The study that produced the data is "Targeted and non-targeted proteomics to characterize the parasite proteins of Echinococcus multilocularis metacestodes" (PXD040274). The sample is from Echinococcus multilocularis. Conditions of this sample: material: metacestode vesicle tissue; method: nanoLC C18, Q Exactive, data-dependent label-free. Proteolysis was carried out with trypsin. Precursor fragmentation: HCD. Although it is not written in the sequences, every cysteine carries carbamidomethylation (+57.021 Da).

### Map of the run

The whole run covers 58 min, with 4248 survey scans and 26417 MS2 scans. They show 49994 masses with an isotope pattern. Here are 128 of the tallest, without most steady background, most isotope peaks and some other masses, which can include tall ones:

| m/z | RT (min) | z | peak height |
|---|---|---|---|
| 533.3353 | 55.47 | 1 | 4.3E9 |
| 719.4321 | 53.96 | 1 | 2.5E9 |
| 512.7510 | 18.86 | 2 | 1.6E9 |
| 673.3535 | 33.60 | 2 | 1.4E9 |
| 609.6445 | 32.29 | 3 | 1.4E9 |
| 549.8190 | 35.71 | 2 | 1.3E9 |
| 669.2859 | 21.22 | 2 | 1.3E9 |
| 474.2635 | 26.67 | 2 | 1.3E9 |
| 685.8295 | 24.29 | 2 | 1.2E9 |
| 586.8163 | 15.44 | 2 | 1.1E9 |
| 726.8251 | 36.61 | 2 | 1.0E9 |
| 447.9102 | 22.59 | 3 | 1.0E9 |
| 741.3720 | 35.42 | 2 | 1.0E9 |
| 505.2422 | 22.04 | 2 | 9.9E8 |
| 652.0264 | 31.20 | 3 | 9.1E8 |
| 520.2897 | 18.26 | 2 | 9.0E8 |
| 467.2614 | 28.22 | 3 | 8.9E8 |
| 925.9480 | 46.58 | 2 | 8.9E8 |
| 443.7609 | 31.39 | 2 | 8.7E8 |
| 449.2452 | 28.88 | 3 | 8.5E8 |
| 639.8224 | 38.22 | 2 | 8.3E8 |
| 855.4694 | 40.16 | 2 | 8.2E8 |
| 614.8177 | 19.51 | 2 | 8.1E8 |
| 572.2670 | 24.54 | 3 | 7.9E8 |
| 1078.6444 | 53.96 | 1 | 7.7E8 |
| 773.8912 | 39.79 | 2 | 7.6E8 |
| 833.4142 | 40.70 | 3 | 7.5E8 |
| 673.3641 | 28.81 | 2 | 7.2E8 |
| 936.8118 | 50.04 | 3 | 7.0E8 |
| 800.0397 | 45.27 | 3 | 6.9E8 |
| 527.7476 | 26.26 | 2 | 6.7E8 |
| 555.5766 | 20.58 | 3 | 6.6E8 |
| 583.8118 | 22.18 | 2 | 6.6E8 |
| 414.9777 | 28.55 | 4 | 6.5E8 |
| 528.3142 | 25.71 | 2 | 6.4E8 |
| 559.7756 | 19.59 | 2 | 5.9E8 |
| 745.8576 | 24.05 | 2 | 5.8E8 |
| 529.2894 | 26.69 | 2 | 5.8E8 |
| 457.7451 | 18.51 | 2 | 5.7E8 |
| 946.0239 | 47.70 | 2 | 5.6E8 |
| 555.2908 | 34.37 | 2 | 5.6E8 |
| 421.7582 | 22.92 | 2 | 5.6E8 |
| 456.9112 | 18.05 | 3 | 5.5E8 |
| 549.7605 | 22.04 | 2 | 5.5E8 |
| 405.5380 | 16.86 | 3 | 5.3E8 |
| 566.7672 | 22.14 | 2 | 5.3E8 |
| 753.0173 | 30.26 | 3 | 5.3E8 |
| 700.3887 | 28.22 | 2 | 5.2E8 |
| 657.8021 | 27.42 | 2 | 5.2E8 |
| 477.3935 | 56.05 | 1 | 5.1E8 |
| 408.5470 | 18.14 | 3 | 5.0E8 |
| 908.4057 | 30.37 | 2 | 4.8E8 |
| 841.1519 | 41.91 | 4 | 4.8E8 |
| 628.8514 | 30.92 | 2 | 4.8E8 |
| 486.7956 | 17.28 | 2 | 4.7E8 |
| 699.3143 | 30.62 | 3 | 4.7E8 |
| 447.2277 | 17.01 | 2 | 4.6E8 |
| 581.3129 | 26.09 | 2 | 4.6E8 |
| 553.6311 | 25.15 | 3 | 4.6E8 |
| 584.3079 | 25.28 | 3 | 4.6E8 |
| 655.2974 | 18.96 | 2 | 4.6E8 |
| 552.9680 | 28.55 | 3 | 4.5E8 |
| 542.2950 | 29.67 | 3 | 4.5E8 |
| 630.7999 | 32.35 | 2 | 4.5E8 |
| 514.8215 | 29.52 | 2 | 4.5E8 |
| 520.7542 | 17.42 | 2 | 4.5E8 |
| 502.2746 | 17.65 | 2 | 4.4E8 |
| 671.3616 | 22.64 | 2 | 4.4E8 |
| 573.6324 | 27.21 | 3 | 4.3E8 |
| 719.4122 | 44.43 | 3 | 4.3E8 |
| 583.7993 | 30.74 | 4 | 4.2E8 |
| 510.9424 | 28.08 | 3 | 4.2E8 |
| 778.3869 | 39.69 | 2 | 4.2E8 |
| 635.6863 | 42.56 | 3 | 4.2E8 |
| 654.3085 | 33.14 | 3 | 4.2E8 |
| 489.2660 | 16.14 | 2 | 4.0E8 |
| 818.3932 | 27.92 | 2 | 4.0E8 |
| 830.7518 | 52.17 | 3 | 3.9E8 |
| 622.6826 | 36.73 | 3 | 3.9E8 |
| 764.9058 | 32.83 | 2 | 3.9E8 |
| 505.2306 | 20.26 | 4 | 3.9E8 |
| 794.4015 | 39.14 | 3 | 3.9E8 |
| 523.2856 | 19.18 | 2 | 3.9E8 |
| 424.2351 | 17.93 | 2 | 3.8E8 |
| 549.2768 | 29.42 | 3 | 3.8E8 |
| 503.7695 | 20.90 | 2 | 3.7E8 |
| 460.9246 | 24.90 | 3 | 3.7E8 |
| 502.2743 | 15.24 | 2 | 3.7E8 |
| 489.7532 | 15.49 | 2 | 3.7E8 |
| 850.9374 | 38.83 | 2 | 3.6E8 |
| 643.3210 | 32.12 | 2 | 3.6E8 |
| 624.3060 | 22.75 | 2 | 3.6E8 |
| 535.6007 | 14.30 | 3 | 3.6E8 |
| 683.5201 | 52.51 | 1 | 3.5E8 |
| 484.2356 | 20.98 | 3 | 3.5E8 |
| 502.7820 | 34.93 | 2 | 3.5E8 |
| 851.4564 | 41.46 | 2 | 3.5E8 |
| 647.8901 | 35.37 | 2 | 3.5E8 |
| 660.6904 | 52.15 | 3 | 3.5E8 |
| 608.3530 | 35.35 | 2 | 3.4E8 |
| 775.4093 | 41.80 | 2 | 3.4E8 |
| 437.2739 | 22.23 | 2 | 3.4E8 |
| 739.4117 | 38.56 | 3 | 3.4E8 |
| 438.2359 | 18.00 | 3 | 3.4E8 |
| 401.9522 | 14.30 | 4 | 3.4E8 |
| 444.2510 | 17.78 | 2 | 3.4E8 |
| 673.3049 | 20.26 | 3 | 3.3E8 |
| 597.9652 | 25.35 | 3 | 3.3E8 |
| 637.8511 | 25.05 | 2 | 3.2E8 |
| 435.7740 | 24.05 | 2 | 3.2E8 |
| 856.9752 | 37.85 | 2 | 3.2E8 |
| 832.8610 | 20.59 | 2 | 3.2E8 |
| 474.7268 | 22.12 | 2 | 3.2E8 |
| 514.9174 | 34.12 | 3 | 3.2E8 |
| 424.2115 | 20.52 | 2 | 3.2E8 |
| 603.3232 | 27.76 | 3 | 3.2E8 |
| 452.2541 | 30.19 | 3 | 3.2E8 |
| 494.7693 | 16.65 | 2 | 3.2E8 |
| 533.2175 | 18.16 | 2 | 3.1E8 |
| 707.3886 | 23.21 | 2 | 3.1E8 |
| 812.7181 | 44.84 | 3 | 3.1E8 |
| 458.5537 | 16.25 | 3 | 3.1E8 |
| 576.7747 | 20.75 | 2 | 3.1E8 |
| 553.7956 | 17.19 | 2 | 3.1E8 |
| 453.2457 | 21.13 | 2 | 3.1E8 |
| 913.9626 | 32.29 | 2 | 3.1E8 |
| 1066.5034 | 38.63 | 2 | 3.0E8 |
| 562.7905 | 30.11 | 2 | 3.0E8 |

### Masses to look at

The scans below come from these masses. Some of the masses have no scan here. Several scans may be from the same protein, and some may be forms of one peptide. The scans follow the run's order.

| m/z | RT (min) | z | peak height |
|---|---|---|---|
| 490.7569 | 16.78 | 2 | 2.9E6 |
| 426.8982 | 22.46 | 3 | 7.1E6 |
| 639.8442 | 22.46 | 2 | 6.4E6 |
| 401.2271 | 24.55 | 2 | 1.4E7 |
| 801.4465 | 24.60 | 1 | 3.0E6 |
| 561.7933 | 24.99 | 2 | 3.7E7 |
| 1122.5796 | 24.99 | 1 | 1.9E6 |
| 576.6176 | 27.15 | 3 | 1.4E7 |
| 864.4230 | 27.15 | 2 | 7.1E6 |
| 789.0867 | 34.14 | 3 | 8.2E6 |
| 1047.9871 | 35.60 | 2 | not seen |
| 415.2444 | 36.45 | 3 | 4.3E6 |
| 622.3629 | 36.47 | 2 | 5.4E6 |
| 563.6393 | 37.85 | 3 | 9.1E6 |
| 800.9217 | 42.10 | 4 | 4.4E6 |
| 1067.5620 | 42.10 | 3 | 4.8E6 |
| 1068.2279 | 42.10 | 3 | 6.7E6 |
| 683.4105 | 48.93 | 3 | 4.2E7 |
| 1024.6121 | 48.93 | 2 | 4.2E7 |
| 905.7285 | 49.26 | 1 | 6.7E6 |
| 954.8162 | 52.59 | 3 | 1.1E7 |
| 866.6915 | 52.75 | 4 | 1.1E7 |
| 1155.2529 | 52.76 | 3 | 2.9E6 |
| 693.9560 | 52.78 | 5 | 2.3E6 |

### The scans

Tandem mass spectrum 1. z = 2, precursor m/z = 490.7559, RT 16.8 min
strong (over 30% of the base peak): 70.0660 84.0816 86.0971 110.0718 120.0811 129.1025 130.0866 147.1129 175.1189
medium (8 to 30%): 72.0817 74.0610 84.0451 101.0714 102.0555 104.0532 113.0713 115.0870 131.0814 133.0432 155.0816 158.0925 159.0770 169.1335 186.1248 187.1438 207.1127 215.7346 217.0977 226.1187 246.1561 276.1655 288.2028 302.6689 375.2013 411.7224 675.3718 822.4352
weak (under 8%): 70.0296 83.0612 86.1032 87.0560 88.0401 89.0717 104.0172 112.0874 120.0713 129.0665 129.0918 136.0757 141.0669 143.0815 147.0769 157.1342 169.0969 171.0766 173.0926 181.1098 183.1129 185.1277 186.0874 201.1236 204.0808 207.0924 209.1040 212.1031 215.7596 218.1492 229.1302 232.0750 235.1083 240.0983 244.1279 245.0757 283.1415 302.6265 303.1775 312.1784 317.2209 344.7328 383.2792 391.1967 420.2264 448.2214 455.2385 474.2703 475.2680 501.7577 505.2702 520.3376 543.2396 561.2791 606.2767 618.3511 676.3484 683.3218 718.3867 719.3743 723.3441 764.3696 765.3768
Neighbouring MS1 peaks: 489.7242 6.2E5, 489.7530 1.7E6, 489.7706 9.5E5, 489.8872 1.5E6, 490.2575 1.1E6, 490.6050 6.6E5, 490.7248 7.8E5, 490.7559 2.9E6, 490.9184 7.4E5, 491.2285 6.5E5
Shortlist:
* ASFGKDLDK (99%)
What each peak is: [(147.1129, "y1+"), (618.3511, "y5+"), (675.3718, "y6+"), (822.4352, "y7+"), (411.7224, "y7++"), (455.2385, "y8++"), (159.0770, "b2+"), (719.3743, "b7+"), (129.1025, "y1-H2O+"), (130.0866, "y1-NH3+"), (244.1279, "y2-H2O+"), (141.0669, "b2-H2O+"), (131.0814, "a2+"), (420.2264, "internal SFGK"), (448.2214, "internal FGKD"), (84.0816, "imm K-NH3"), (86.0971, "imm L/I"), (88.0401, "imm D"), (120.0811, "imm F")]

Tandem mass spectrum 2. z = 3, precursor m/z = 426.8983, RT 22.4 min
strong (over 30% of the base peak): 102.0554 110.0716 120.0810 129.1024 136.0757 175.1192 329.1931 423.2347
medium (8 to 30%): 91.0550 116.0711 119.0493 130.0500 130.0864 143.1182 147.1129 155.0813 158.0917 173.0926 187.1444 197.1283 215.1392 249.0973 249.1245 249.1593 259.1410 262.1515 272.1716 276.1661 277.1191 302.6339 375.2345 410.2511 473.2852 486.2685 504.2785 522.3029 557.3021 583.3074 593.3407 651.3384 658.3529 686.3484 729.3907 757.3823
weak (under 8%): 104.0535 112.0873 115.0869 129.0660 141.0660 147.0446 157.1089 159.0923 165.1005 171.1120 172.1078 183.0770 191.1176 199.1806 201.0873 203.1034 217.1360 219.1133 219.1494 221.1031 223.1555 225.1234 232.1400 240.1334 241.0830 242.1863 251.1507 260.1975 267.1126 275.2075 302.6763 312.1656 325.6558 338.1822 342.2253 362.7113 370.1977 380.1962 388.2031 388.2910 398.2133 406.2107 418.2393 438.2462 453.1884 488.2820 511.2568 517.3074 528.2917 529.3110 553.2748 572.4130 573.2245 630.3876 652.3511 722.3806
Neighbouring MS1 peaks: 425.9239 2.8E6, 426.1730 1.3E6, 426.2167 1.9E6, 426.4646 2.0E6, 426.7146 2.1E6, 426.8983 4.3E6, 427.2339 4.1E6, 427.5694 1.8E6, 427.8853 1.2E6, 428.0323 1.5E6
Shortlist:
* RLGTEEAVFTR (99%)
What each peak is: [(175.1192, "y1+"), (276.1661, "y2+"), (423.2347, "y3+"), (522.3029, "y4+"), (593.3407, "y5+"), (722.3806, "y6+"), (557.3021, "b5+"), (686.3484, "b6+"), (757.3823, "b7+"), (157.1089, "y1-H2O+"), (158.0917, "y1-NH3+"), (259.1410, "y2-NH3+"), (406.2107, "y3-NH3+"), (553.2748, "y10-NH3++"), (410.2511, "b4-H2O+"), (529.3110, "a5+"), (658.3529, "a6+"), (729.3907, "a7+"), (102.0554, "imm E"), (112.0873, "imm R-NH3"), (120.0810, "imm F")]

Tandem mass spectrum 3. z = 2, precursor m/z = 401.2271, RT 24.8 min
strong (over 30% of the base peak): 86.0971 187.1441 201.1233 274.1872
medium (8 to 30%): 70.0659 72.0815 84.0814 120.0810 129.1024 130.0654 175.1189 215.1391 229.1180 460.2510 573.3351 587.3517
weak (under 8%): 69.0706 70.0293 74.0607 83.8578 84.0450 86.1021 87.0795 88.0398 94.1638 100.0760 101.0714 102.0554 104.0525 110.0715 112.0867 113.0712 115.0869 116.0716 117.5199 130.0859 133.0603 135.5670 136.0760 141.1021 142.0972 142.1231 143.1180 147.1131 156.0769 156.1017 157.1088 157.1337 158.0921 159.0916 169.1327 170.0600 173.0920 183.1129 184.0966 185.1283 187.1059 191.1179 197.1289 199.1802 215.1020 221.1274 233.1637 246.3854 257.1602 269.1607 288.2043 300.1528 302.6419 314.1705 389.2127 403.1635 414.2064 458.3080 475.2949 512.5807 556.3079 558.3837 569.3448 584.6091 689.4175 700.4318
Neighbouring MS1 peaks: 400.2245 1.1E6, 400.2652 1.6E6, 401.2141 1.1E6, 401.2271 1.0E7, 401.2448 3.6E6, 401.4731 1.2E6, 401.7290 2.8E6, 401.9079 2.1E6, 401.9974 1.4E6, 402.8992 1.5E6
Shortlist:
* DIIADVR (99%)
What each peak is: [(175.1189, "y1+"), (274.1872, "y2+"), (389.2127, "y3+"), (460.2510, "y4+"), (573.3351, "y5+"), (229.1180, "b2+"), (157.1088, "y1-H2O+"), (158.0921, "y1-NH3+"), (257.1602, "y2-NH3+"), (556.3079, "y5-NH3+"), (88.0398, "a1+"), (201.1233, "a2+"), (157.1337, "internal IA-CO"), (185.1283, "internal IA"), (187.1059, "internal DV-CO"), (215.1020, "internal DV"), (300.1528, "internal IAD"), (72.0815, "imm V"), (86.0971, "imm L/I"), (112.0867, "imm R-NH3")]

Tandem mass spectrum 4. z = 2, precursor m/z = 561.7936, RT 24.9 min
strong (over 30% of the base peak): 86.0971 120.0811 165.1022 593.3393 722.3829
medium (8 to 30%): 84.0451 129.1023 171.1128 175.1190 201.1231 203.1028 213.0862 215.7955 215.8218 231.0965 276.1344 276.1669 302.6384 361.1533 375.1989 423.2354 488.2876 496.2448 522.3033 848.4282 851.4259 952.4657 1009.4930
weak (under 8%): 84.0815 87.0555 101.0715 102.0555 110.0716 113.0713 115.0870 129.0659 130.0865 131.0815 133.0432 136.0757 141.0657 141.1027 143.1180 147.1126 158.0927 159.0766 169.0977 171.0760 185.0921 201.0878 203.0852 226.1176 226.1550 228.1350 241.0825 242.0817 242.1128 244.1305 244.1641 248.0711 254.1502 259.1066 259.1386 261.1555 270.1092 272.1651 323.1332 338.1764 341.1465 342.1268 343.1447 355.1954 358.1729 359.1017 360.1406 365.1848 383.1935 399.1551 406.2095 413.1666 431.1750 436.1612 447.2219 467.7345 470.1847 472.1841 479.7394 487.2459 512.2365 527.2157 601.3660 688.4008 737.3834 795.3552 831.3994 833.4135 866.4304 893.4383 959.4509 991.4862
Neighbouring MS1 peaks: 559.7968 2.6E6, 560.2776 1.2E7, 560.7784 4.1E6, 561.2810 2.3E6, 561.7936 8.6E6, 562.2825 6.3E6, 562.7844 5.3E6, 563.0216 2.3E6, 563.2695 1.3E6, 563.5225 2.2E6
Against scan 2, the neutral mass is about 156.10 Da lighter. The peaks in common include that scan's y1+, y2+, y3+, y4+, y5+ and y6+.
Shortlist:
* LGTEEAVFTR (99%)
What each peak is: [(175.1190, "y1+"), (276.1669, "y2+"), (423.2354, "y3+"), (522.3033, "y4+"), (593.3393, "y5+"), (722.3829, "y6+"), (851.4259, "y7+"), (952.4657, "y8+"), (1009.4930, "y9+"), (171.1128, "b2+"), (158.0927, "y1-NH3+"), (259.1386, "y2-NH3+"), (406.2095, "y3-NH3+"), (833.4135, "y7-H2O+"), (467.7345, "y8-H2O++"), (991.4862, "y9-H2O+"), (496.2448, "y9-H2O++"), (254.1502, "b3-H2O+"), (383.1935, "b4-H2O+"), (512.2365, "b5-H2O+"), (143.1180, "a2+"), (244.1641, "a3+"), (131.0815, "internal GT-CO"), (141.0657, "internal GT-H2O"), (159.0766, "internal GT"), (201.0878, "internal EA"), (203.1028, "internal TE-CO"), (213.0862, "internal TE-H2O"), (231.0965, "internal TE"), (342.1268, "internal TEE-H2O"), (360.1406, "internal TEE"), (431.1750, "internal TEEA"), (447.2219, "internal EAVF"), (84.0451, "imm E-H2O"), (86.0971, "imm L/I"), (102.0555, "imm E"), (120.0811, "imm F")]

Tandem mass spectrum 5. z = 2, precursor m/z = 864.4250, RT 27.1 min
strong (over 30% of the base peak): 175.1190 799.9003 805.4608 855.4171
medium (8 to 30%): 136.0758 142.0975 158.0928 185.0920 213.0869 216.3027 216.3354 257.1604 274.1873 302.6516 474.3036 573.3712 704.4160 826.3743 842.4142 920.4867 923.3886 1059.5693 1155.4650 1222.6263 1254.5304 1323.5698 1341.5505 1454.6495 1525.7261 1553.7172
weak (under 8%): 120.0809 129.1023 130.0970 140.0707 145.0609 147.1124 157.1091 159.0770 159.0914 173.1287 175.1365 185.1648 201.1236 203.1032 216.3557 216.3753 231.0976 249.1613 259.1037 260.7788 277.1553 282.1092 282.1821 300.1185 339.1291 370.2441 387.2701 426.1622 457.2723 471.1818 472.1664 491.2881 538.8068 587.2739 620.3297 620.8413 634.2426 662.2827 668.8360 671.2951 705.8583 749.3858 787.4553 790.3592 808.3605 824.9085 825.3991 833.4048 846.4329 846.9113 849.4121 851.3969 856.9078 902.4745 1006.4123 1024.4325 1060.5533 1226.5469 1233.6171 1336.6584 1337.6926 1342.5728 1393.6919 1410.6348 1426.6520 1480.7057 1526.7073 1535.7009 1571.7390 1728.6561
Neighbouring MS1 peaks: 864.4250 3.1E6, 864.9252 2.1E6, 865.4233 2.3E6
Shortlist:
* ETSGNYRDTMVSIVR (99%)
What each peak is: [(175.1190, "y1+"), (274.1873, "y2+"), (387.2701, "y3+"), (474.3036, "y4+"), (573.3712, "y5+"), (704.4160, "y6+"), (805.4608, "y7+"), (920.4867, "y8+"), (538.8068, "y9++"), (620.3297, "y10++"), (705.8583, "y12++"), (749.3858, "y13++"), (799.9003, "y14++"), (231.0976, "b2+"), (808.3605, "b7+"), (923.3886, "b8+"), (1024.4325, "b9+"), (1155.4650, "b10+"), (1254.5304, "b11+"), (1341.5505, "b12+"), (671.2951, "b12++"), (1454.6495, "b13+"), (1553.7172, "b14+"), (157.1091, "y1-H2O+"), (158.0928, "y1-NH3+"), (257.1604, "y2-NH3+"), (370.2441, "y3-NH3+"), (457.2723, "y4-NH3+"), (787.4553, "y7-H2O+"), (902.4745, "y8-H2O+"), (1059.5693, "y9-NH3+"), (1222.6263, "y10-NH3+"), (1336.6584, "y11-NH3+"), (668.8360, "y11-NH3++"), (1393.6919, "y12-NH3+"), (1480.7057, "y13-NH3+"), (213.0869, "b2-H2O+"), (300.1185, "b3-H2O+"), (471.1818, "b5-H2O+"), (472.1664, "b5-NH3+"), (634.2426, "b6-H2O+"), (790.3592, "b7-H2O+"), (1006.4123, "b9-H2O+"), (1323.5698, "b12-H2O+"), (662.2827, "b12-H2O++"), (1535.7009, "b14-H2O+"), (203.1032, "a2+"), (1226.5469, "a11+"), (1525.7261, "a14+"), (855.4171, "prec-H2O++"), (145.0609, "internal SG"), (173.1287, "internal SI-CO"), (201.1236, "internal SI"), (259.1037, "internal SGN"), (136.0758, "imm Y")]

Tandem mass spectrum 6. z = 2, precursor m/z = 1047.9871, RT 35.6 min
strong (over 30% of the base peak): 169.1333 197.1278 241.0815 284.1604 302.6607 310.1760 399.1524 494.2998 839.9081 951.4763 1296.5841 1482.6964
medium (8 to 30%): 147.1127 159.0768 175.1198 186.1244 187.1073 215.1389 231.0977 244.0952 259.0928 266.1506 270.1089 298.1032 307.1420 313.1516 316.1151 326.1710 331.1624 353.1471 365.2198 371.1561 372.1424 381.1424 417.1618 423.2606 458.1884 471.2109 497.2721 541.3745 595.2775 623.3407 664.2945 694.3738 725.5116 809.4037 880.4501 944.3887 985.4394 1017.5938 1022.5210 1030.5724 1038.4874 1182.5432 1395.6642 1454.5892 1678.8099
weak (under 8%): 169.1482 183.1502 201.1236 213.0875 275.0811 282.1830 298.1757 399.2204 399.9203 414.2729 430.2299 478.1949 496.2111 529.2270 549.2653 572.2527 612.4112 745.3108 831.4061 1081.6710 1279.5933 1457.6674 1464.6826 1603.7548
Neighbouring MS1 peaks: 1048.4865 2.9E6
Shortlist:
* EEGTPVSVNCAAADAEALYK (99%)
What each peak is: [(147.1127, "y1+"), (310.1760, "y2+"), (423.2606, "y3+"), (494.2998, "y4+"), (623.3407, "y5+"), (694.3738, "y6+"), (809.4037, "y7+"), (880.4501, "y8+"), (951.4763, "y9+"), (1022.5210, "y10+"), (1182.5432, "y11+"), (1296.5841, "y12+"), (1395.6642, "y13+"), (1482.6964, "y14+"), (1678.8099, "y16+"), (839.9081, "y16++"), (259.0928, "b2+"), (316.1151, "b3+"), (417.1618, "b4+"), (1464.6826, "y14-H2O+"), (831.4061, "y16-NH3++"), (241.0815, "b2-H2O+"), (298.1032, "b3-H2O+"), (399.1524, "b4-H2O+"), (496.2111, "b5-H2O+"), (595.2775, "b6-H2O+"), (231.0977, "a2+"), (159.0768, "internal GT"), (169.1333, "internal PV-CO"), (187.1073, "internal VS"), (197.1278, "internal PV"), (266.1506, "internal PVS-H2O"), (275.0811, "internal NC"), (284.1604, "internal PVS"), (298.1757, "internal TPV"), (497.2721, "internal PVSVN")]
Further peaks fit a co-eluting peptide: SKDVLVEFYAPWCGHCK/2 at m/z 1048.49, with y2+ 307.1420, b3+ 331.1624, b4+ 430.2299, y7+ 944.3887, y11+ 1454.5892

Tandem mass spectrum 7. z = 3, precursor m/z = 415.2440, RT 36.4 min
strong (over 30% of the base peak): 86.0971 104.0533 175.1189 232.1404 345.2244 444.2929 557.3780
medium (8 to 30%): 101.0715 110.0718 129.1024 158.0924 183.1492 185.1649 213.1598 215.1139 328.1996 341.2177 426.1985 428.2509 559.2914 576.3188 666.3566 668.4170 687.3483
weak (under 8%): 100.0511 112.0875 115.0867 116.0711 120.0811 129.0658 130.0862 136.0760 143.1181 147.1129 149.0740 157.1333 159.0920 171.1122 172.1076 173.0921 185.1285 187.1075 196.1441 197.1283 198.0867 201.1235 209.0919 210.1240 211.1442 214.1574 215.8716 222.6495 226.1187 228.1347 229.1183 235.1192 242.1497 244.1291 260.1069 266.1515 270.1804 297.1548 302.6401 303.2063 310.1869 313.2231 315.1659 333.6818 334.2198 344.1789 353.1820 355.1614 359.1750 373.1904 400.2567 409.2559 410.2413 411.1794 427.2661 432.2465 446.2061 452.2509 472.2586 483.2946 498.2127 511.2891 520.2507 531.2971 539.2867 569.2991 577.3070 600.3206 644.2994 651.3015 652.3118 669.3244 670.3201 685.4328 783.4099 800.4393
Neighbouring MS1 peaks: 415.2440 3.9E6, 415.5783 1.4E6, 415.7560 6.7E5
Shortlist:
* DKALMQLVLGR (98%)
What each peak is: [(175.1189, "y1+"), (232.1404, "y2+"), (345.2244, "y3+"), (444.2929, "y4+"), (222.6495, "y4++"), (557.3780, "y5+"), (685.4328, "y6+"), (244.1291, "b2+"), (315.1659, "b3+"), (428.2509, "b4+"), (559.2914, "b5+"), (687.3483, "b6+"), (344.1789, "b6++"), (800.4393, "b7+"), (158.0924, "y1-NH3+"), (215.1139, "y2-NH3+"), (328.1996, "y3-NH3+"), (427.2661, "y4-NH3+"), (226.1187, "b2-H2O+"), (297.1548, "b3-H2O+"), (410.2413, "b4-H2O+"), (670.3201, "b6-NH3+"), (783.4099, "b7-NH3+"), (400.2567, "a4+"), (531.2971, "a5+"), (143.1181, "internal LG-CO"), (157.1333, "internal AL-CO"), (171.1122, "internal LG"), (185.1285, "internal AL"), (185.1649, "internal LV-CO"), (213.1598, "internal LV"), (242.1497, "internal QL"), (260.1069, "internal MQ"), (270.1804, "internal VLG"), (313.2231, "internal KAL"), (341.2177, "internal QLV"), (373.1904, "internal LMQ"), (472.2586, "internal MQLV"), (86.0971, "imm L/I"), (101.0715, "imm Q"), (104.0533, "imm M"), (112.0875, "imm R-NH3")]

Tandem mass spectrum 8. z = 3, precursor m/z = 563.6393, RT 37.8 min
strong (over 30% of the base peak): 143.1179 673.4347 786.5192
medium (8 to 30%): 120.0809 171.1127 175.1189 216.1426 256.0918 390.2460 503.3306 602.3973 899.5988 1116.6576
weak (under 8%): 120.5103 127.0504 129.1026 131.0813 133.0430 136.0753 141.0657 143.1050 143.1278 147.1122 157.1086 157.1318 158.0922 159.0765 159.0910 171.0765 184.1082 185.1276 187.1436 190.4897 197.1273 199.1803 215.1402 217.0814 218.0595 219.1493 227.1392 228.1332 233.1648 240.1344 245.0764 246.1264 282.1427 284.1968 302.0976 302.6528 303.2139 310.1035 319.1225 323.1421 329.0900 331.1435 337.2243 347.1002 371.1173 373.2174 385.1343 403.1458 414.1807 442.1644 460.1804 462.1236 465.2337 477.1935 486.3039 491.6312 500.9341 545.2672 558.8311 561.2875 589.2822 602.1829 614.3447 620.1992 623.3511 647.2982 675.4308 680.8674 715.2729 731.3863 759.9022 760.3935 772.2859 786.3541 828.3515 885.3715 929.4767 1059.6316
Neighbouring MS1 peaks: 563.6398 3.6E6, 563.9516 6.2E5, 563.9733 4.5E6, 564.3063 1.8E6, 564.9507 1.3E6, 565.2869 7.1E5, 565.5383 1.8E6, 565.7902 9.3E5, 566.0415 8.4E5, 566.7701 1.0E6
Shortlist:
* GLGTDEGCIIAVLSKR (99%)
What each peak is: [(175.1189, "y1+"), (303.2139, "y2+"), (390.2460, "y3+"), (503.3306, "y4+"), (602.3973, "y5+"), (673.4347, "y6+"), (337.2243, "y6++"), (786.5192, "y7+"), (899.5988, "y8+"), (1059.6316, "y9+"), (1116.6576, "y10+"), (558.8311, "y10++"), (623.3511, "y11++"), (680.8674, "y12++"), (731.3863, "y13++"), (759.9022, "y14++"), (171.1127, "b2+"), (228.1332, "b3+"), (157.1086, "y1-H2O+"), (158.0922, "y1-NH3+"), (373.2174, "y3-NH3+"), (486.3039, "y4-NH3+"), (614.3447, "y11-H2O++"), (772.2859, "b8-H2O+"), (885.3715, "b9-H2O+"), (143.1179, "a2+"), (131.0813, "internal GT-CO"), (141.0657, "internal GT-H2O"), (157.1318, "internal IA-CO"), (159.0765, "internal GT"), (185.1276, "internal IA"), (217.0814, "internal TD"), (218.0595, "internal GC"), (245.0764, "internal DE"), (284.1968, "internal IAV"), (302.0976, "internal DEG"), (329.0900, "internal EGC-H2O"), (331.1435, "internal GCI"), (347.1002, "internal EGC"), (403.1458, "internal GTDE"), (133.0430, "imm C(cam)")]

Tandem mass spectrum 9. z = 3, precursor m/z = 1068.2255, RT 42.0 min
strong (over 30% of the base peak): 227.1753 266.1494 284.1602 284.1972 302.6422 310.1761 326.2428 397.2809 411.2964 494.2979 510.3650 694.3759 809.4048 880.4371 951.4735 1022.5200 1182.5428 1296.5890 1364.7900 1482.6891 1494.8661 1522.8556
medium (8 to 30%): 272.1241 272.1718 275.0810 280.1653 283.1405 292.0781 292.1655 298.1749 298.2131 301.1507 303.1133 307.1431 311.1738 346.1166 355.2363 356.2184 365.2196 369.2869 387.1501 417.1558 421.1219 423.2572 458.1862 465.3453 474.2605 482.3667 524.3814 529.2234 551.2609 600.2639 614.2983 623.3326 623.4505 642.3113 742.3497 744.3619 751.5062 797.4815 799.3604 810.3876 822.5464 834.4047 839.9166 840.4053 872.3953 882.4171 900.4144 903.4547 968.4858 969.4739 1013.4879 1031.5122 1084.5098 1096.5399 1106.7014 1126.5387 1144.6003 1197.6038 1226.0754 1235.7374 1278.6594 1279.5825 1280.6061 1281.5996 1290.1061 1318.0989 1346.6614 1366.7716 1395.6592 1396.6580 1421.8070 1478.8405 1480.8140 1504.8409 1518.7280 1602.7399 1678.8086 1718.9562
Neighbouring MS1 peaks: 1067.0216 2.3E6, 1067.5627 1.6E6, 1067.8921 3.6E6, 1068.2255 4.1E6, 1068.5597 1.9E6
Shortlist:
* ILVALLQAQREEGTPVSVNCAAADAEALYK isolated at M+2 (99%)
What each peak is: [(310.1761, "y2+"), (423.2572, "y3+"), (494.2979, "y4+"), (623.3326, "y5+"), (694.3759, "y6+"), (809.4048, "y7+"), (880.4371, "y8+"), (951.4735, "y9+"), (1022.5200, "y10+"), (1182.5428, "y11+"), (1296.5890, "y12+"), (1395.6592, "y13+"), (1482.6891, "y14+"), (1678.8086, "y16+"), (839.9166, "y16++"), (227.1753, "b2+"), (326.2428, "b3+"), (397.2809, "b4+"), (510.3650, "b5+"), (623.4505, "b6+"), (751.5062, "b7+"), (822.5464, "b8+"), (1106.7014, "b10+"), (1235.7374, "b11+"), (1364.7900, "b12+"), (1421.8070, "b13+"), (1522.8556, "b14+"), (292.1655, "y2-H2O+"), (1280.6061, "y24-H2O++"), (1504.8409, "b14-H2O+"), (369.2869, "a4+"), (482.3667, "a5+"), (1494.8661, "a14+"), (266.1494, "internal PVS-H2O"), (272.1241, "internal AEA"), (275.0810, "internal NC"), (280.1653, "internal TPV-H2O"), (283.1405, "internal SVN-H2O"), (284.1602, "internal PVS"), (284.1972, "internal LVA"), (298.1749, "internal TPV"), (298.2131, "internal ALL"), (301.1507, "internal SVN"), (303.1133, "internal CAA"), (346.1166, "internal NCA"), (355.2363, "internal LLQ"), (387.1501, "internal ADAE"), (417.1558, "internal NCAA"), (1396.6580, "y13+ isotope")]

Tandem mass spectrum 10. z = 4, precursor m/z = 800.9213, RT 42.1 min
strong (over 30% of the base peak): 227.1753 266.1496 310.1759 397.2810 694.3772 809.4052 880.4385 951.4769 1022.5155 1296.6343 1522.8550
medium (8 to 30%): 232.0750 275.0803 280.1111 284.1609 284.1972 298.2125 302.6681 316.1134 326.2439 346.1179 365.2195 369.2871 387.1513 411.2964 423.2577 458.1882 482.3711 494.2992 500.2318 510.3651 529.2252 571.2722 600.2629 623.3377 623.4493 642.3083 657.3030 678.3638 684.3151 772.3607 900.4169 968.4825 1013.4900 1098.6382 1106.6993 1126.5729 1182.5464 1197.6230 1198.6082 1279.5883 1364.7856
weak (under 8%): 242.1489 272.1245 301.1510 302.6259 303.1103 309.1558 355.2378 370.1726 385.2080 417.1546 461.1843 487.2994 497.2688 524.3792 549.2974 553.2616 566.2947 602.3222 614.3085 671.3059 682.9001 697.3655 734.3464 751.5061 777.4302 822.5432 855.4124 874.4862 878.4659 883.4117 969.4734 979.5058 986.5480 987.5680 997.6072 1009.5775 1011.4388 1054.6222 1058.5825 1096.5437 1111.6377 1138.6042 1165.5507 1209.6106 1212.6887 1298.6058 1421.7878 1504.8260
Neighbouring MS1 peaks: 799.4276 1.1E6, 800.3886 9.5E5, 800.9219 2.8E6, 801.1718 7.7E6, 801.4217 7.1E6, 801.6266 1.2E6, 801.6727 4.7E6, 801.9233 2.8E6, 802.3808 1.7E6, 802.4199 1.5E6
Relative to scan 6, the neutral mass is about 1105.70 Da heavier. Shared peaks include scan 6's y4+, y5+, y6+, y7+, y8+, y9+, y10+ and y11+. Moved by the same mass: scan 6's b2+ to 1364.7856 (b12+ here), b4+ to 1522.8550 (b14+ here).
Shortlist:
* ILVALLQAQREEGTPVSVNCAAADAEALYK (99%)
What each peak is: [(310.1759, "y2+"), (423.2577, "y3+"), (494.2992, "y4+"), (623.3377, "y5+"), (694.3772, "y6+"), (809.4052, "y7+"), (880.4385, "y8+"), (951.4769, "y9+"), (1022.5155, "y10+"), (1182.5464, "y11+"), (227.1753, "b2+"), (326.2439, "b3+"), (397.2810, "b4+"), (510.3651, "b5+"), (623.4493, "b6+"), (751.5061, "b7+"), (822.5432, "b8+"), (1106.6993, "b10+"), (1364.7856, "b12+"), (682.9001, "b12++"), (1522.8550, "b14+"), (369.2871, "a4+"), (482.3711, "a5+"), (232.0750, "internal CA"), (242.1489, "internal LQ"), (266.1496, "internal PVS-H2O"), (272.1245, "internal AEA"), (275.0803, "internal NC"), (284.1609, "internal PVS"), (284.1972, "internal LVA"), (298.2125, "internal ALL"), (301.1510, "internal SVN"), (303.1103, "internal CAA"), (316.1134, "internal EEG"), (346.1179, "internal NCA"), (385.2080, "internal TPVS"), (387.1513, "internal ADAE"), (417.1546, "internal NCAA"), (461.1843, "internal SVNC"), (497.2688, "internal PVSVN"), (657.3030, "internal PVSVNC")]

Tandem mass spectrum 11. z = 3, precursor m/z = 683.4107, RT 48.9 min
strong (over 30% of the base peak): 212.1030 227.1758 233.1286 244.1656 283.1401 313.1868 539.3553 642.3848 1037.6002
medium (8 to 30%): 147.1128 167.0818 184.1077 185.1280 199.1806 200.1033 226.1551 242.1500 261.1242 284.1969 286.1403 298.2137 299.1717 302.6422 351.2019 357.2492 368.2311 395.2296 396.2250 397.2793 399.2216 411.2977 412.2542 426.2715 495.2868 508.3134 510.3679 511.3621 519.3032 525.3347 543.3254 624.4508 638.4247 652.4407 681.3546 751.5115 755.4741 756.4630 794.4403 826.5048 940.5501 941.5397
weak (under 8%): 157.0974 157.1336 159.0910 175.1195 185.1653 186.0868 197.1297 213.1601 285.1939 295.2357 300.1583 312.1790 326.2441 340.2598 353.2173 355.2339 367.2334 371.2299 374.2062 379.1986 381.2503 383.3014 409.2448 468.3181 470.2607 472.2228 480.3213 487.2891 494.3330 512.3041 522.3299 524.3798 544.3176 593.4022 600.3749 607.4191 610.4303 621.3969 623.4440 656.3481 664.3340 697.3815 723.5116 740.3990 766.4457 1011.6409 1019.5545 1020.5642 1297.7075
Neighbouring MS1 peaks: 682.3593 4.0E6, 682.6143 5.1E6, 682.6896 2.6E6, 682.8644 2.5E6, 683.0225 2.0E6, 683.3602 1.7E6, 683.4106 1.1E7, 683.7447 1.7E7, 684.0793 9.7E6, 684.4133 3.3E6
Shortlist:
* LLIQALVPYPNAIVGEIPK (99%)
What each peak is: [(147.1128, "y1+"), (244.1656, "y2+"), (357.2492, "y3+"), (642.3848, "y6+"), (755.4741, "y7+"), (826.5048, "y8+"), (940.5501, "y9+"), (1037.6002, "y10+"), (519.3032, "y10++"), (1297.7075, "y12+"), (227.1758, "b2+"), (340.2598, "b3+"), (468.3181, "b4+"), (539.3553, "b5+"), (652.4407, "b6+"), (751.5115, "b7+"), (226.1551, "y2-H2O+"), (1020.5642, "y10-NH3+"), (522.3299, "b5-NH3+"), (199.1806, "a2+"), (511.3621, "a5+"), (723.5116, "a7+"), (283.1401, "internal PNA"), (284.1969, "internal ALV"), (286.1403, "internal VGE"), (299.1717, "internal NAI"), (300.1583, "internal GEI"), (313.1868, "internal IQA"), (355.2339, "internal LIQ"), (381.2503, "internal ALVP"), (396.2250, "internal PNAI"), (399.2216, "internal IVGE"), (412.2542, "internal QALV"), (426.2715, "internal LIQA"), (472.2228, "internal PYPN")]

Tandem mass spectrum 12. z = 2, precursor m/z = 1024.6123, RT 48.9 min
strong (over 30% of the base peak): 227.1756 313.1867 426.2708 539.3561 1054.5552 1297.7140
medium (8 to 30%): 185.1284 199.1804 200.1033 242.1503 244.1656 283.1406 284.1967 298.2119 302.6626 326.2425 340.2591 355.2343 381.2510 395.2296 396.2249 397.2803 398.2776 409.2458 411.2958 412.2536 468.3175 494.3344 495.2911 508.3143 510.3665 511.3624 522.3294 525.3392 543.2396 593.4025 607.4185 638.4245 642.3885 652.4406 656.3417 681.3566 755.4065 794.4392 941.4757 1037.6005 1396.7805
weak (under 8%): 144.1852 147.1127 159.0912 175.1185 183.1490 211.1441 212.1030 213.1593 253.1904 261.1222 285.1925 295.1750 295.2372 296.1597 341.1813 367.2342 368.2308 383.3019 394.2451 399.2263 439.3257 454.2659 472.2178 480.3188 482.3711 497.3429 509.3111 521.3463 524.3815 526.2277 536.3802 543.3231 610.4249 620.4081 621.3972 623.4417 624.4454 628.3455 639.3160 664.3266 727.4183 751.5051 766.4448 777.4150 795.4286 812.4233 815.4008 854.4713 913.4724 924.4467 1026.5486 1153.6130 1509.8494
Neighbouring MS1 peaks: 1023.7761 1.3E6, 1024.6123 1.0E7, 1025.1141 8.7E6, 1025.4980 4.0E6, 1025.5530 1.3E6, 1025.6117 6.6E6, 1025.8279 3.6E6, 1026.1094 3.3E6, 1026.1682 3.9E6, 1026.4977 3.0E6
Same neutral mass as scan 11, at another charge and at about the same time. Recurring here: scan 11's b5+, b6+, b7+, y1+, y2+, y6+, y10+ and y12+.
Shortlist:
* LLIQALVPYPNAIVGEIPK (99%)
What each peak is: [(147.1127, "y1+"), (244.1656, "y2+"), (642.3885, "y6+"), (1037.6005, "y10+"), (1297.7140, "y12+"), (1396.7805, "y13+"), (227.1756, "b2+"), (340.2591, "b3+"), (468.3175, "b4+"), (539.3561, "b5+"), (652.4406, "b6+"), (751.5051, "b7+"), (521.3463, "b5-H2O+"), (522.3294, "b5-NH3+"), (199.1804, "a2+"), (511.3624, "a5+"), (624.4454, "a6+"), (283.1406, "internal PNA"), (284.1967, "internal ALV"), (313.1867, "internal IQA"), (355.2343, "internal LIQ"), (381.2510, "internal ALVP"), (396.2249, "internal PNAI"), (399.2263, "internal IVGE"), (412.2536, "internal QALV"), (426.2708, "internal LIQA"), (472.2178, "internal PYPN"), (495.2911, "internal PNAIV"), (656.3417, "internal PYPNAI")]

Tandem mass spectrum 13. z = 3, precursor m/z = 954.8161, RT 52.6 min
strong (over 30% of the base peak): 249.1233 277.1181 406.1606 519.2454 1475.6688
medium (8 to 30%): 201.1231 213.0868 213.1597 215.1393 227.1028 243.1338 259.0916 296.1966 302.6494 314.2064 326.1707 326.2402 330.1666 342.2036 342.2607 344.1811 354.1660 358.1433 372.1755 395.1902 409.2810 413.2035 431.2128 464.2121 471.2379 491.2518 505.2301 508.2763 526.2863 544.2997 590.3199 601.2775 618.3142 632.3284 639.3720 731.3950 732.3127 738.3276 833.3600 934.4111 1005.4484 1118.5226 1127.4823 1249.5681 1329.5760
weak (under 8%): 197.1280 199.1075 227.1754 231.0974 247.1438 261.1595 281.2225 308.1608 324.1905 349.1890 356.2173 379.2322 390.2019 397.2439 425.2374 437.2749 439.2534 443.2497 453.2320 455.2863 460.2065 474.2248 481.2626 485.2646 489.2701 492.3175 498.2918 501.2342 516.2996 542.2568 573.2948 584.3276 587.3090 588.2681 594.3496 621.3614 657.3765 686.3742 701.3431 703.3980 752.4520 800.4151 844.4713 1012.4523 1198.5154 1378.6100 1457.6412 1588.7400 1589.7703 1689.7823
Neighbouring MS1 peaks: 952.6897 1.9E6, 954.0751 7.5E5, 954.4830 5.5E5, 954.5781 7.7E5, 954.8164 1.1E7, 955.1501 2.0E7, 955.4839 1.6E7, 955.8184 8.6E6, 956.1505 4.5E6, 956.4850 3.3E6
Shortlist:
* FEELVLLSLETLPEMLATTMHDAMK (99%)
What each peak is: [(349.1890, "y3+"), (464.2121, "y4+"), (601.2775, "y5+"), (732.3127, "y6+"), (833.3600, "y7+"), (934.4111, "y8+"), (1005.4484, "y9+"), (1118.5226, "y10+"), (1249.5681, "y11+"), (1378.6100, "y12+"), (1475.6688, "y13+"), (738.3276, "y13++"), (1588.7400, "y14+"), (1689.7823, "y15+"), (277.1181, "b2+"), (406.1606, "b3+"), (519.2454, "b4+"), (618.3142, "b5+"), (731.3950, "b6+"), (844.4713, "b7+"), (358.1433, "y6-NH3++"), (1457.6412, "y13-H2O+"), (501.2342, "b4-H2O+"), (249.1233, "a2+"), (491.2518, "a4+"), (590.3199, "a5+"), (703.3980, "a6+"), (197.1280, "internal TL-H2O"), (199.1075, "internal PE-CO"), (201.1231, "internal LS"), (213.0868, "internal ET-H2O"), (213.1597, "internal LV"), (215.1393, "internal TL"), (227.1028, "internal PE"), (227.1754, "internal LL"), (231.0974, "internal ET"), (243.1338, "internal EL"), (259.0916, "internal EE"), (296.1966, "internal LLS-H2O"), (314.2064, "internal LLS"), (324.1905, "internal ELV-H2O"), (326.1707, "internal LET-H2O"), (326.2402, "internal LVL"), (330.1666, "internal SLE"), (342.2036, "internal ELV"), (344.1811, "internal LET"), (354.1660, "internal EEL-H2O"), (372.1755, "internal EEL"), (431.2128, "internal SLET"), (443.2497, "internal LSLE"), (455.2863, "internal ELVL")]

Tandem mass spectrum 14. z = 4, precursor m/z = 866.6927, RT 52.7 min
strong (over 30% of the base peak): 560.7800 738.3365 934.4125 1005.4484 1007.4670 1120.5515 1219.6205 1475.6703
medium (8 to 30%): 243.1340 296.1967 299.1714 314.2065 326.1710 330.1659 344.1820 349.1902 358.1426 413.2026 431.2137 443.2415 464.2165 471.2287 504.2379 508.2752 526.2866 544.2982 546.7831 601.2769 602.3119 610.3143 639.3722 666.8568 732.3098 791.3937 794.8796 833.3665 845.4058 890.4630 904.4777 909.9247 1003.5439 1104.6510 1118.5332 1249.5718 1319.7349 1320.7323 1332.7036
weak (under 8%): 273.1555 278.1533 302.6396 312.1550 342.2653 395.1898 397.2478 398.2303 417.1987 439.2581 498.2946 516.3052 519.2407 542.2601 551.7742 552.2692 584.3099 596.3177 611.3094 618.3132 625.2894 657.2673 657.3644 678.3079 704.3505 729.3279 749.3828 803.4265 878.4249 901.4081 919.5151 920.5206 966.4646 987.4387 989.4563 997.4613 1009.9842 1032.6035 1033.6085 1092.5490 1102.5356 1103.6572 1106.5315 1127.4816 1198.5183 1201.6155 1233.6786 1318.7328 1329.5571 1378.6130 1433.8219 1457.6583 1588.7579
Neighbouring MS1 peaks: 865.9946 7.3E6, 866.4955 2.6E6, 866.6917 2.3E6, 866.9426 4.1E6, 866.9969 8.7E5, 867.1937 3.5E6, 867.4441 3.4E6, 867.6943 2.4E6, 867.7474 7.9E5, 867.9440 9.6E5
Against scan 13, the neutral mass is about 601.32 Da heavier. Shared peaks include scan 13's y8+, y9+, y10+, y11+, y12+, y13+, y13++ and y14+. Shifted by that mass: scan 13's b2+ to 878.4249 (b8+ here), b3+ to 1007.4670 (b9+ here), b4+ to 1120.5515 (b10+ here), b5+ to 1219.6205 (b11+ here), b6+ to 1332.7036 (b12+ here).
Shortlist:
* SELSGKFEELVLLSLETLPEMLATTMHDAMK (99%)
What each peak is: [(278.1533, "y2+"), (349.1902, "y3+"), (464.2165, "y4+"), (601.2769, "y5+"), (732.3098, "y6+"), (833.3665, "y7+"), (934.4125, "y8+"), (1005.4484, "y9+"), (1118.5332, "y10+"), (1249.5718, "y11+"), (625.2894, "y11++"), (1378.6130, "y12+"), (1475.6703, "y13+"), (738.3365, "y13++"), (1588.7579, "y14+"), (794.8796, "y14++"), (845.4058, "y15++"), (909.9247, "y16++"), (966.4646, "y17++"), (1009.9842, "y18++"), (330.1659, "b3+"), (417.1987, "b4+"), (602.3119, "b6+"), (749.3828, "b7+"), (878.4249, "b8+"), (1007.4670, "b9+"), (504.2379, "b9++"), (1120.5515, "b10+"), (560.7800, "b10++"), (1219.6205, "b11+"), (610.3143, "b11++"), (1332.7036, "b12+"), (666.8568, "b12++"), (987.4387, "y9-H2O+"), (1457.6583, "y13-H2O+"), (729.3279, "y13-H2O++"), (901.4081, "y16-NH3++"), (312.1550, "b3-H2O+"), (989.4563, "b9-H2O+"), (1102.5356, "b10-H2O+"), (551.7742, "b10-H2O++"), (552.2692, "b10-NH3++"), (1201.6155, "b11-H2O+"), (243.1340, "internal EL"), (273.1555, "internal SGK"), (296.1967, "internal LLS-H2O"), (314.2065, "internal LLS"), (326.1710, "internal LET-H2O"), (344.1820, "internal LET"), (358.1426, "internal PEM"), (431.2137, "internal SLET"), (471.2287, "internal LPEM"), (519.2407, "internal FEEL"), (542.2601, "internal PEMLA")]

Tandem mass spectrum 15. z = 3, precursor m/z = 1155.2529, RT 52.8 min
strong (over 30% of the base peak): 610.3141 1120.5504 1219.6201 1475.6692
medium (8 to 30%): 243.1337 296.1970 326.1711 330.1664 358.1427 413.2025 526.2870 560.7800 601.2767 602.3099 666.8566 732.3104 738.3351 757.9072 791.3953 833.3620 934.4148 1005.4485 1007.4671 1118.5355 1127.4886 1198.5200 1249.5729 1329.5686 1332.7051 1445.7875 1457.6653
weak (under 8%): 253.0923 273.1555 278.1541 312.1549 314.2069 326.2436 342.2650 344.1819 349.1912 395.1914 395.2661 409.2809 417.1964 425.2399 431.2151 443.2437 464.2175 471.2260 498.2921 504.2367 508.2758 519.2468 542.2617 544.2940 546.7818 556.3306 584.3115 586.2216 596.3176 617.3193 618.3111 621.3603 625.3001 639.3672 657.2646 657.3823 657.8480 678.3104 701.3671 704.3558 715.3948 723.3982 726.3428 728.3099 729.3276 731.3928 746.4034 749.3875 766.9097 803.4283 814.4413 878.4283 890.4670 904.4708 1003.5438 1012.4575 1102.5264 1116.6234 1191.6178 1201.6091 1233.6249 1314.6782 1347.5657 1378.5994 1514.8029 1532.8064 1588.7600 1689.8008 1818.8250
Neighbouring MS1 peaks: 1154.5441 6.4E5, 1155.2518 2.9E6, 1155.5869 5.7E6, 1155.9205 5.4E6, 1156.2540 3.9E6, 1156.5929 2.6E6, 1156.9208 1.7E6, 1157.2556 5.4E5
Same neutral mass as scan 14, in a different charge state and at about the same time. Recurring here: that scan's y8+, y9+, y10+, y11+, y12+, y13+, y13++ and y14+.
Shortlist:
* SELSGKFEELVLLSLETLPEMLATTMHDAMK (99%)
What each peak is: [(278.1541, "y2+"), (349.1912, "y3+"), (464.2175, "y4+"), (601.2767, "y5+"), (732.3104, "y6+"), (833.3620, "y7+"), (934.4148, "y8+"), (1005.4485, "y9+"), (1118.5355, "y10+"), (1249.5729, "y11+"), (1378.5994, "y12+"), (1475.6692, "y13+"), (738.3351, "y13++"), (1588.7600, "y14+"), (1689.8008, "y15+"), (1818.8250, "y16+"), (330.1664, "b3+"), (417.1964, "b4+"), (602.3099, "b6+"), (749.3875, "b7+"), (878.4283, "b8+"), (1007.4671, "b9+"), (504.2367, "b9++"), (1120.5504, "b10+"), (560.7800, "b10++"), (1219.6201, "b11+"), (610.3141, "b11++"), (1332.7051, "b12+"), (666.8566, "b12++"), (1445.7875, "b13+"), (723.3982, "b13++"), (1532.8064, "b14+"), (766.9097, "b14++"), (1457.6653, "y13-H2O+"), (729.3276, "y13-H2O++"), (312.1549, "b3-H2O+"), (584.3115, "b6-H2O+"), (1201.6091, "b11-H2O+"), (1314.6782, "b12-H2O+"), (657.8480, "b12-H2O++"), (1514.8029, "b14-H2O+"), (757.9072, "b14-H2O++"), (814.4413, "b15-H2O++"), (1191.6178, "a11+"), (243.1337, "internal EL"), (253.0923, "internal HD"), (273.1555, "internal SGK"), (296.1970, "internal LLS-H2O"), (314.2069, "internal LLS"), (326.1711, "internal LET-H2O"), (326.2436, "internal LVL"), (344.1819, "internal LET"), (358.1427, "internal PEM"), (431.2151, "internal SLET"), (471.2260, "internal LPEM"), (519.2468, "internal FEEL"), (542.2617, "internal PEMLA")]

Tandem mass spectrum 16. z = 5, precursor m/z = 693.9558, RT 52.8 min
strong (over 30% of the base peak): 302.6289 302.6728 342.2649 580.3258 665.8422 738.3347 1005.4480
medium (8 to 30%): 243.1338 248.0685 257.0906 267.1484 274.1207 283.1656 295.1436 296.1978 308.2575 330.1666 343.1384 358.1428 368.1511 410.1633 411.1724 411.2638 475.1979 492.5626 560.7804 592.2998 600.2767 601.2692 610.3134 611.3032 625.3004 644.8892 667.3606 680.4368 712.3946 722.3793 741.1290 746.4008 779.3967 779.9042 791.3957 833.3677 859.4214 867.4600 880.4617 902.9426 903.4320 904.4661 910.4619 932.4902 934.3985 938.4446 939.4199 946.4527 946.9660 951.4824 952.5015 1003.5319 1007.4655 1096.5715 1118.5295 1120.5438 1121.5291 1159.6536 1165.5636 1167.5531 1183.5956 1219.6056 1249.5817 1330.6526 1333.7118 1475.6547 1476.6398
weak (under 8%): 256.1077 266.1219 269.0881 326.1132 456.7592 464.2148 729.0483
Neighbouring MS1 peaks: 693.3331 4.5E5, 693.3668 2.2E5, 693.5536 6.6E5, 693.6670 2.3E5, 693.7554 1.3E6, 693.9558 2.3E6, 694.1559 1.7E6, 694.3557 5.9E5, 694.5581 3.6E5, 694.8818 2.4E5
Shortlist:
* SELSGKFEELVLLSLETLPEMLATTMHDAMK isolated at M+2 (90%)
What each peak is: [(464.2148, "y4+"), (601.2692, "y5+"), (833.3677, "y7+"), (934.3985, "y8+"), (1005.4480, "y9+"), (1118.5295, "y10+"), (1249.5817, "y11+"), (625.3004, "y11++"), (1475.6547, "y13+"), (738.3347, "y13++"), (492.5626, "y13+++"), (330.1666, "b3+"), (1007.4655, "b9+"), (1120.5438, "b10+"), (560.7804, "b10++"), (1219.6056, "b11+"), (610.3134, "b11++"), (358.1428, "y6-NH3++")]

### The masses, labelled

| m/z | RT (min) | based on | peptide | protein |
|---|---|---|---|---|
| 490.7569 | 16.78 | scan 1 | ASFGKDLDK | Annexin (A0A068XXM5) |
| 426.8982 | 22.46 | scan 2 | RLGTEEAVFTR | Annexin (A0A068XXM5) |
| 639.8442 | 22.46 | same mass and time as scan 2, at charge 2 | RLGTEEAVFTR | Annexin (A0A068XXM5) |
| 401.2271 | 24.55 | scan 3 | DIIADVR | Annexin (A0A068XXM5) |
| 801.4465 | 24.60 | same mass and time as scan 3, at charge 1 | DIIADVR | Annexin (A0A068XXM5) |
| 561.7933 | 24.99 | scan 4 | LGTEEAVFTR | Annexin (A0A068XXM5) |
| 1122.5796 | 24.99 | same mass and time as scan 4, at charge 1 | LGTEEAVFTR | Annexin (A0A068XXM5) |
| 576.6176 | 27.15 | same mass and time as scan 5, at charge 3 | ETSGNYRDTMVSIVR | Annexin (A0A068XXM5) |
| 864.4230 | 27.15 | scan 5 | ETSGNYRDTMVSIVR | Annexin (A0A068XXM5) |
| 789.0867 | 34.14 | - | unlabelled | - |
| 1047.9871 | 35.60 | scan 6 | EEGTPVSVNCAAADAEALYK | Annexin (A0A068XXM5) |
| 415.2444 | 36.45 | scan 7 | DKALMQLVLGR | Annexin (A0A068XXM5) |
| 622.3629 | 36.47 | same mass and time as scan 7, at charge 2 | DKALMQLVLGR | Annexin (A0A068XXM5) |
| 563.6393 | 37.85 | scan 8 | GLGTDEGCIIAVLSKR | Annexin (A0A068XXM5) |
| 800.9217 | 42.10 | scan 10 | ILVALLQAQREEGTPVSVNCAAADAEALYK | Annexin (A0A068XXM5) |
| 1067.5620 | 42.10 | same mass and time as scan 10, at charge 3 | ILVALLQAQREEGTPVSVNCAAADAEALYK | Annexin (A0A068XXM5) |
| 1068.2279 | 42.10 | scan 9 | ILVALLQAQREEGTPVSVNCAAADAEALYK isolated at M+2 | Annexin (A0A068XXM5) |
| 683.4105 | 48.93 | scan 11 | LLIQALVPYPNAIVGEIPK | Annexin (A0A068XXM5) |
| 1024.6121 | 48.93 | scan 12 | LLIQALVPYPNAIVGEIPK | Annexin (A0A068XXM5) |
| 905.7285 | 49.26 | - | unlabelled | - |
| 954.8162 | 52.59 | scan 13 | FEELVLLSLETLPEMLATTMHDAMK | Annexin (A0A068XXM5) |
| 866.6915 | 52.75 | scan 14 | SELSGKFEELVLLSLETLPEMLATTMHDAMK | Annexin (A0A068XXM5) |
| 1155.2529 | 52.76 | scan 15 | SELSGKFEELVLLSLETLPEMLATTMHDAMK | Annexin (A0A068XXM5) |
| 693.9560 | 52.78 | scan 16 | SELSGKFEELVLLSLETLPEMLATTMHDAMK isolated at M+2 | Annexin (A0A068XXM5) |

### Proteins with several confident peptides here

- Scans 1, 2, 3, 4, 5, 6, 7, 8, 9, 10, 11, 12, 13, 14, 15 and 16: 12 peptides of Annexin (EmuJ_000330300, A0A068XXM5). These scans cover residues 187-202, 216-224, 228-258, 266-284, 293-299, 309-338, 343-353, 385-399 and 423-433 of its 475 residues.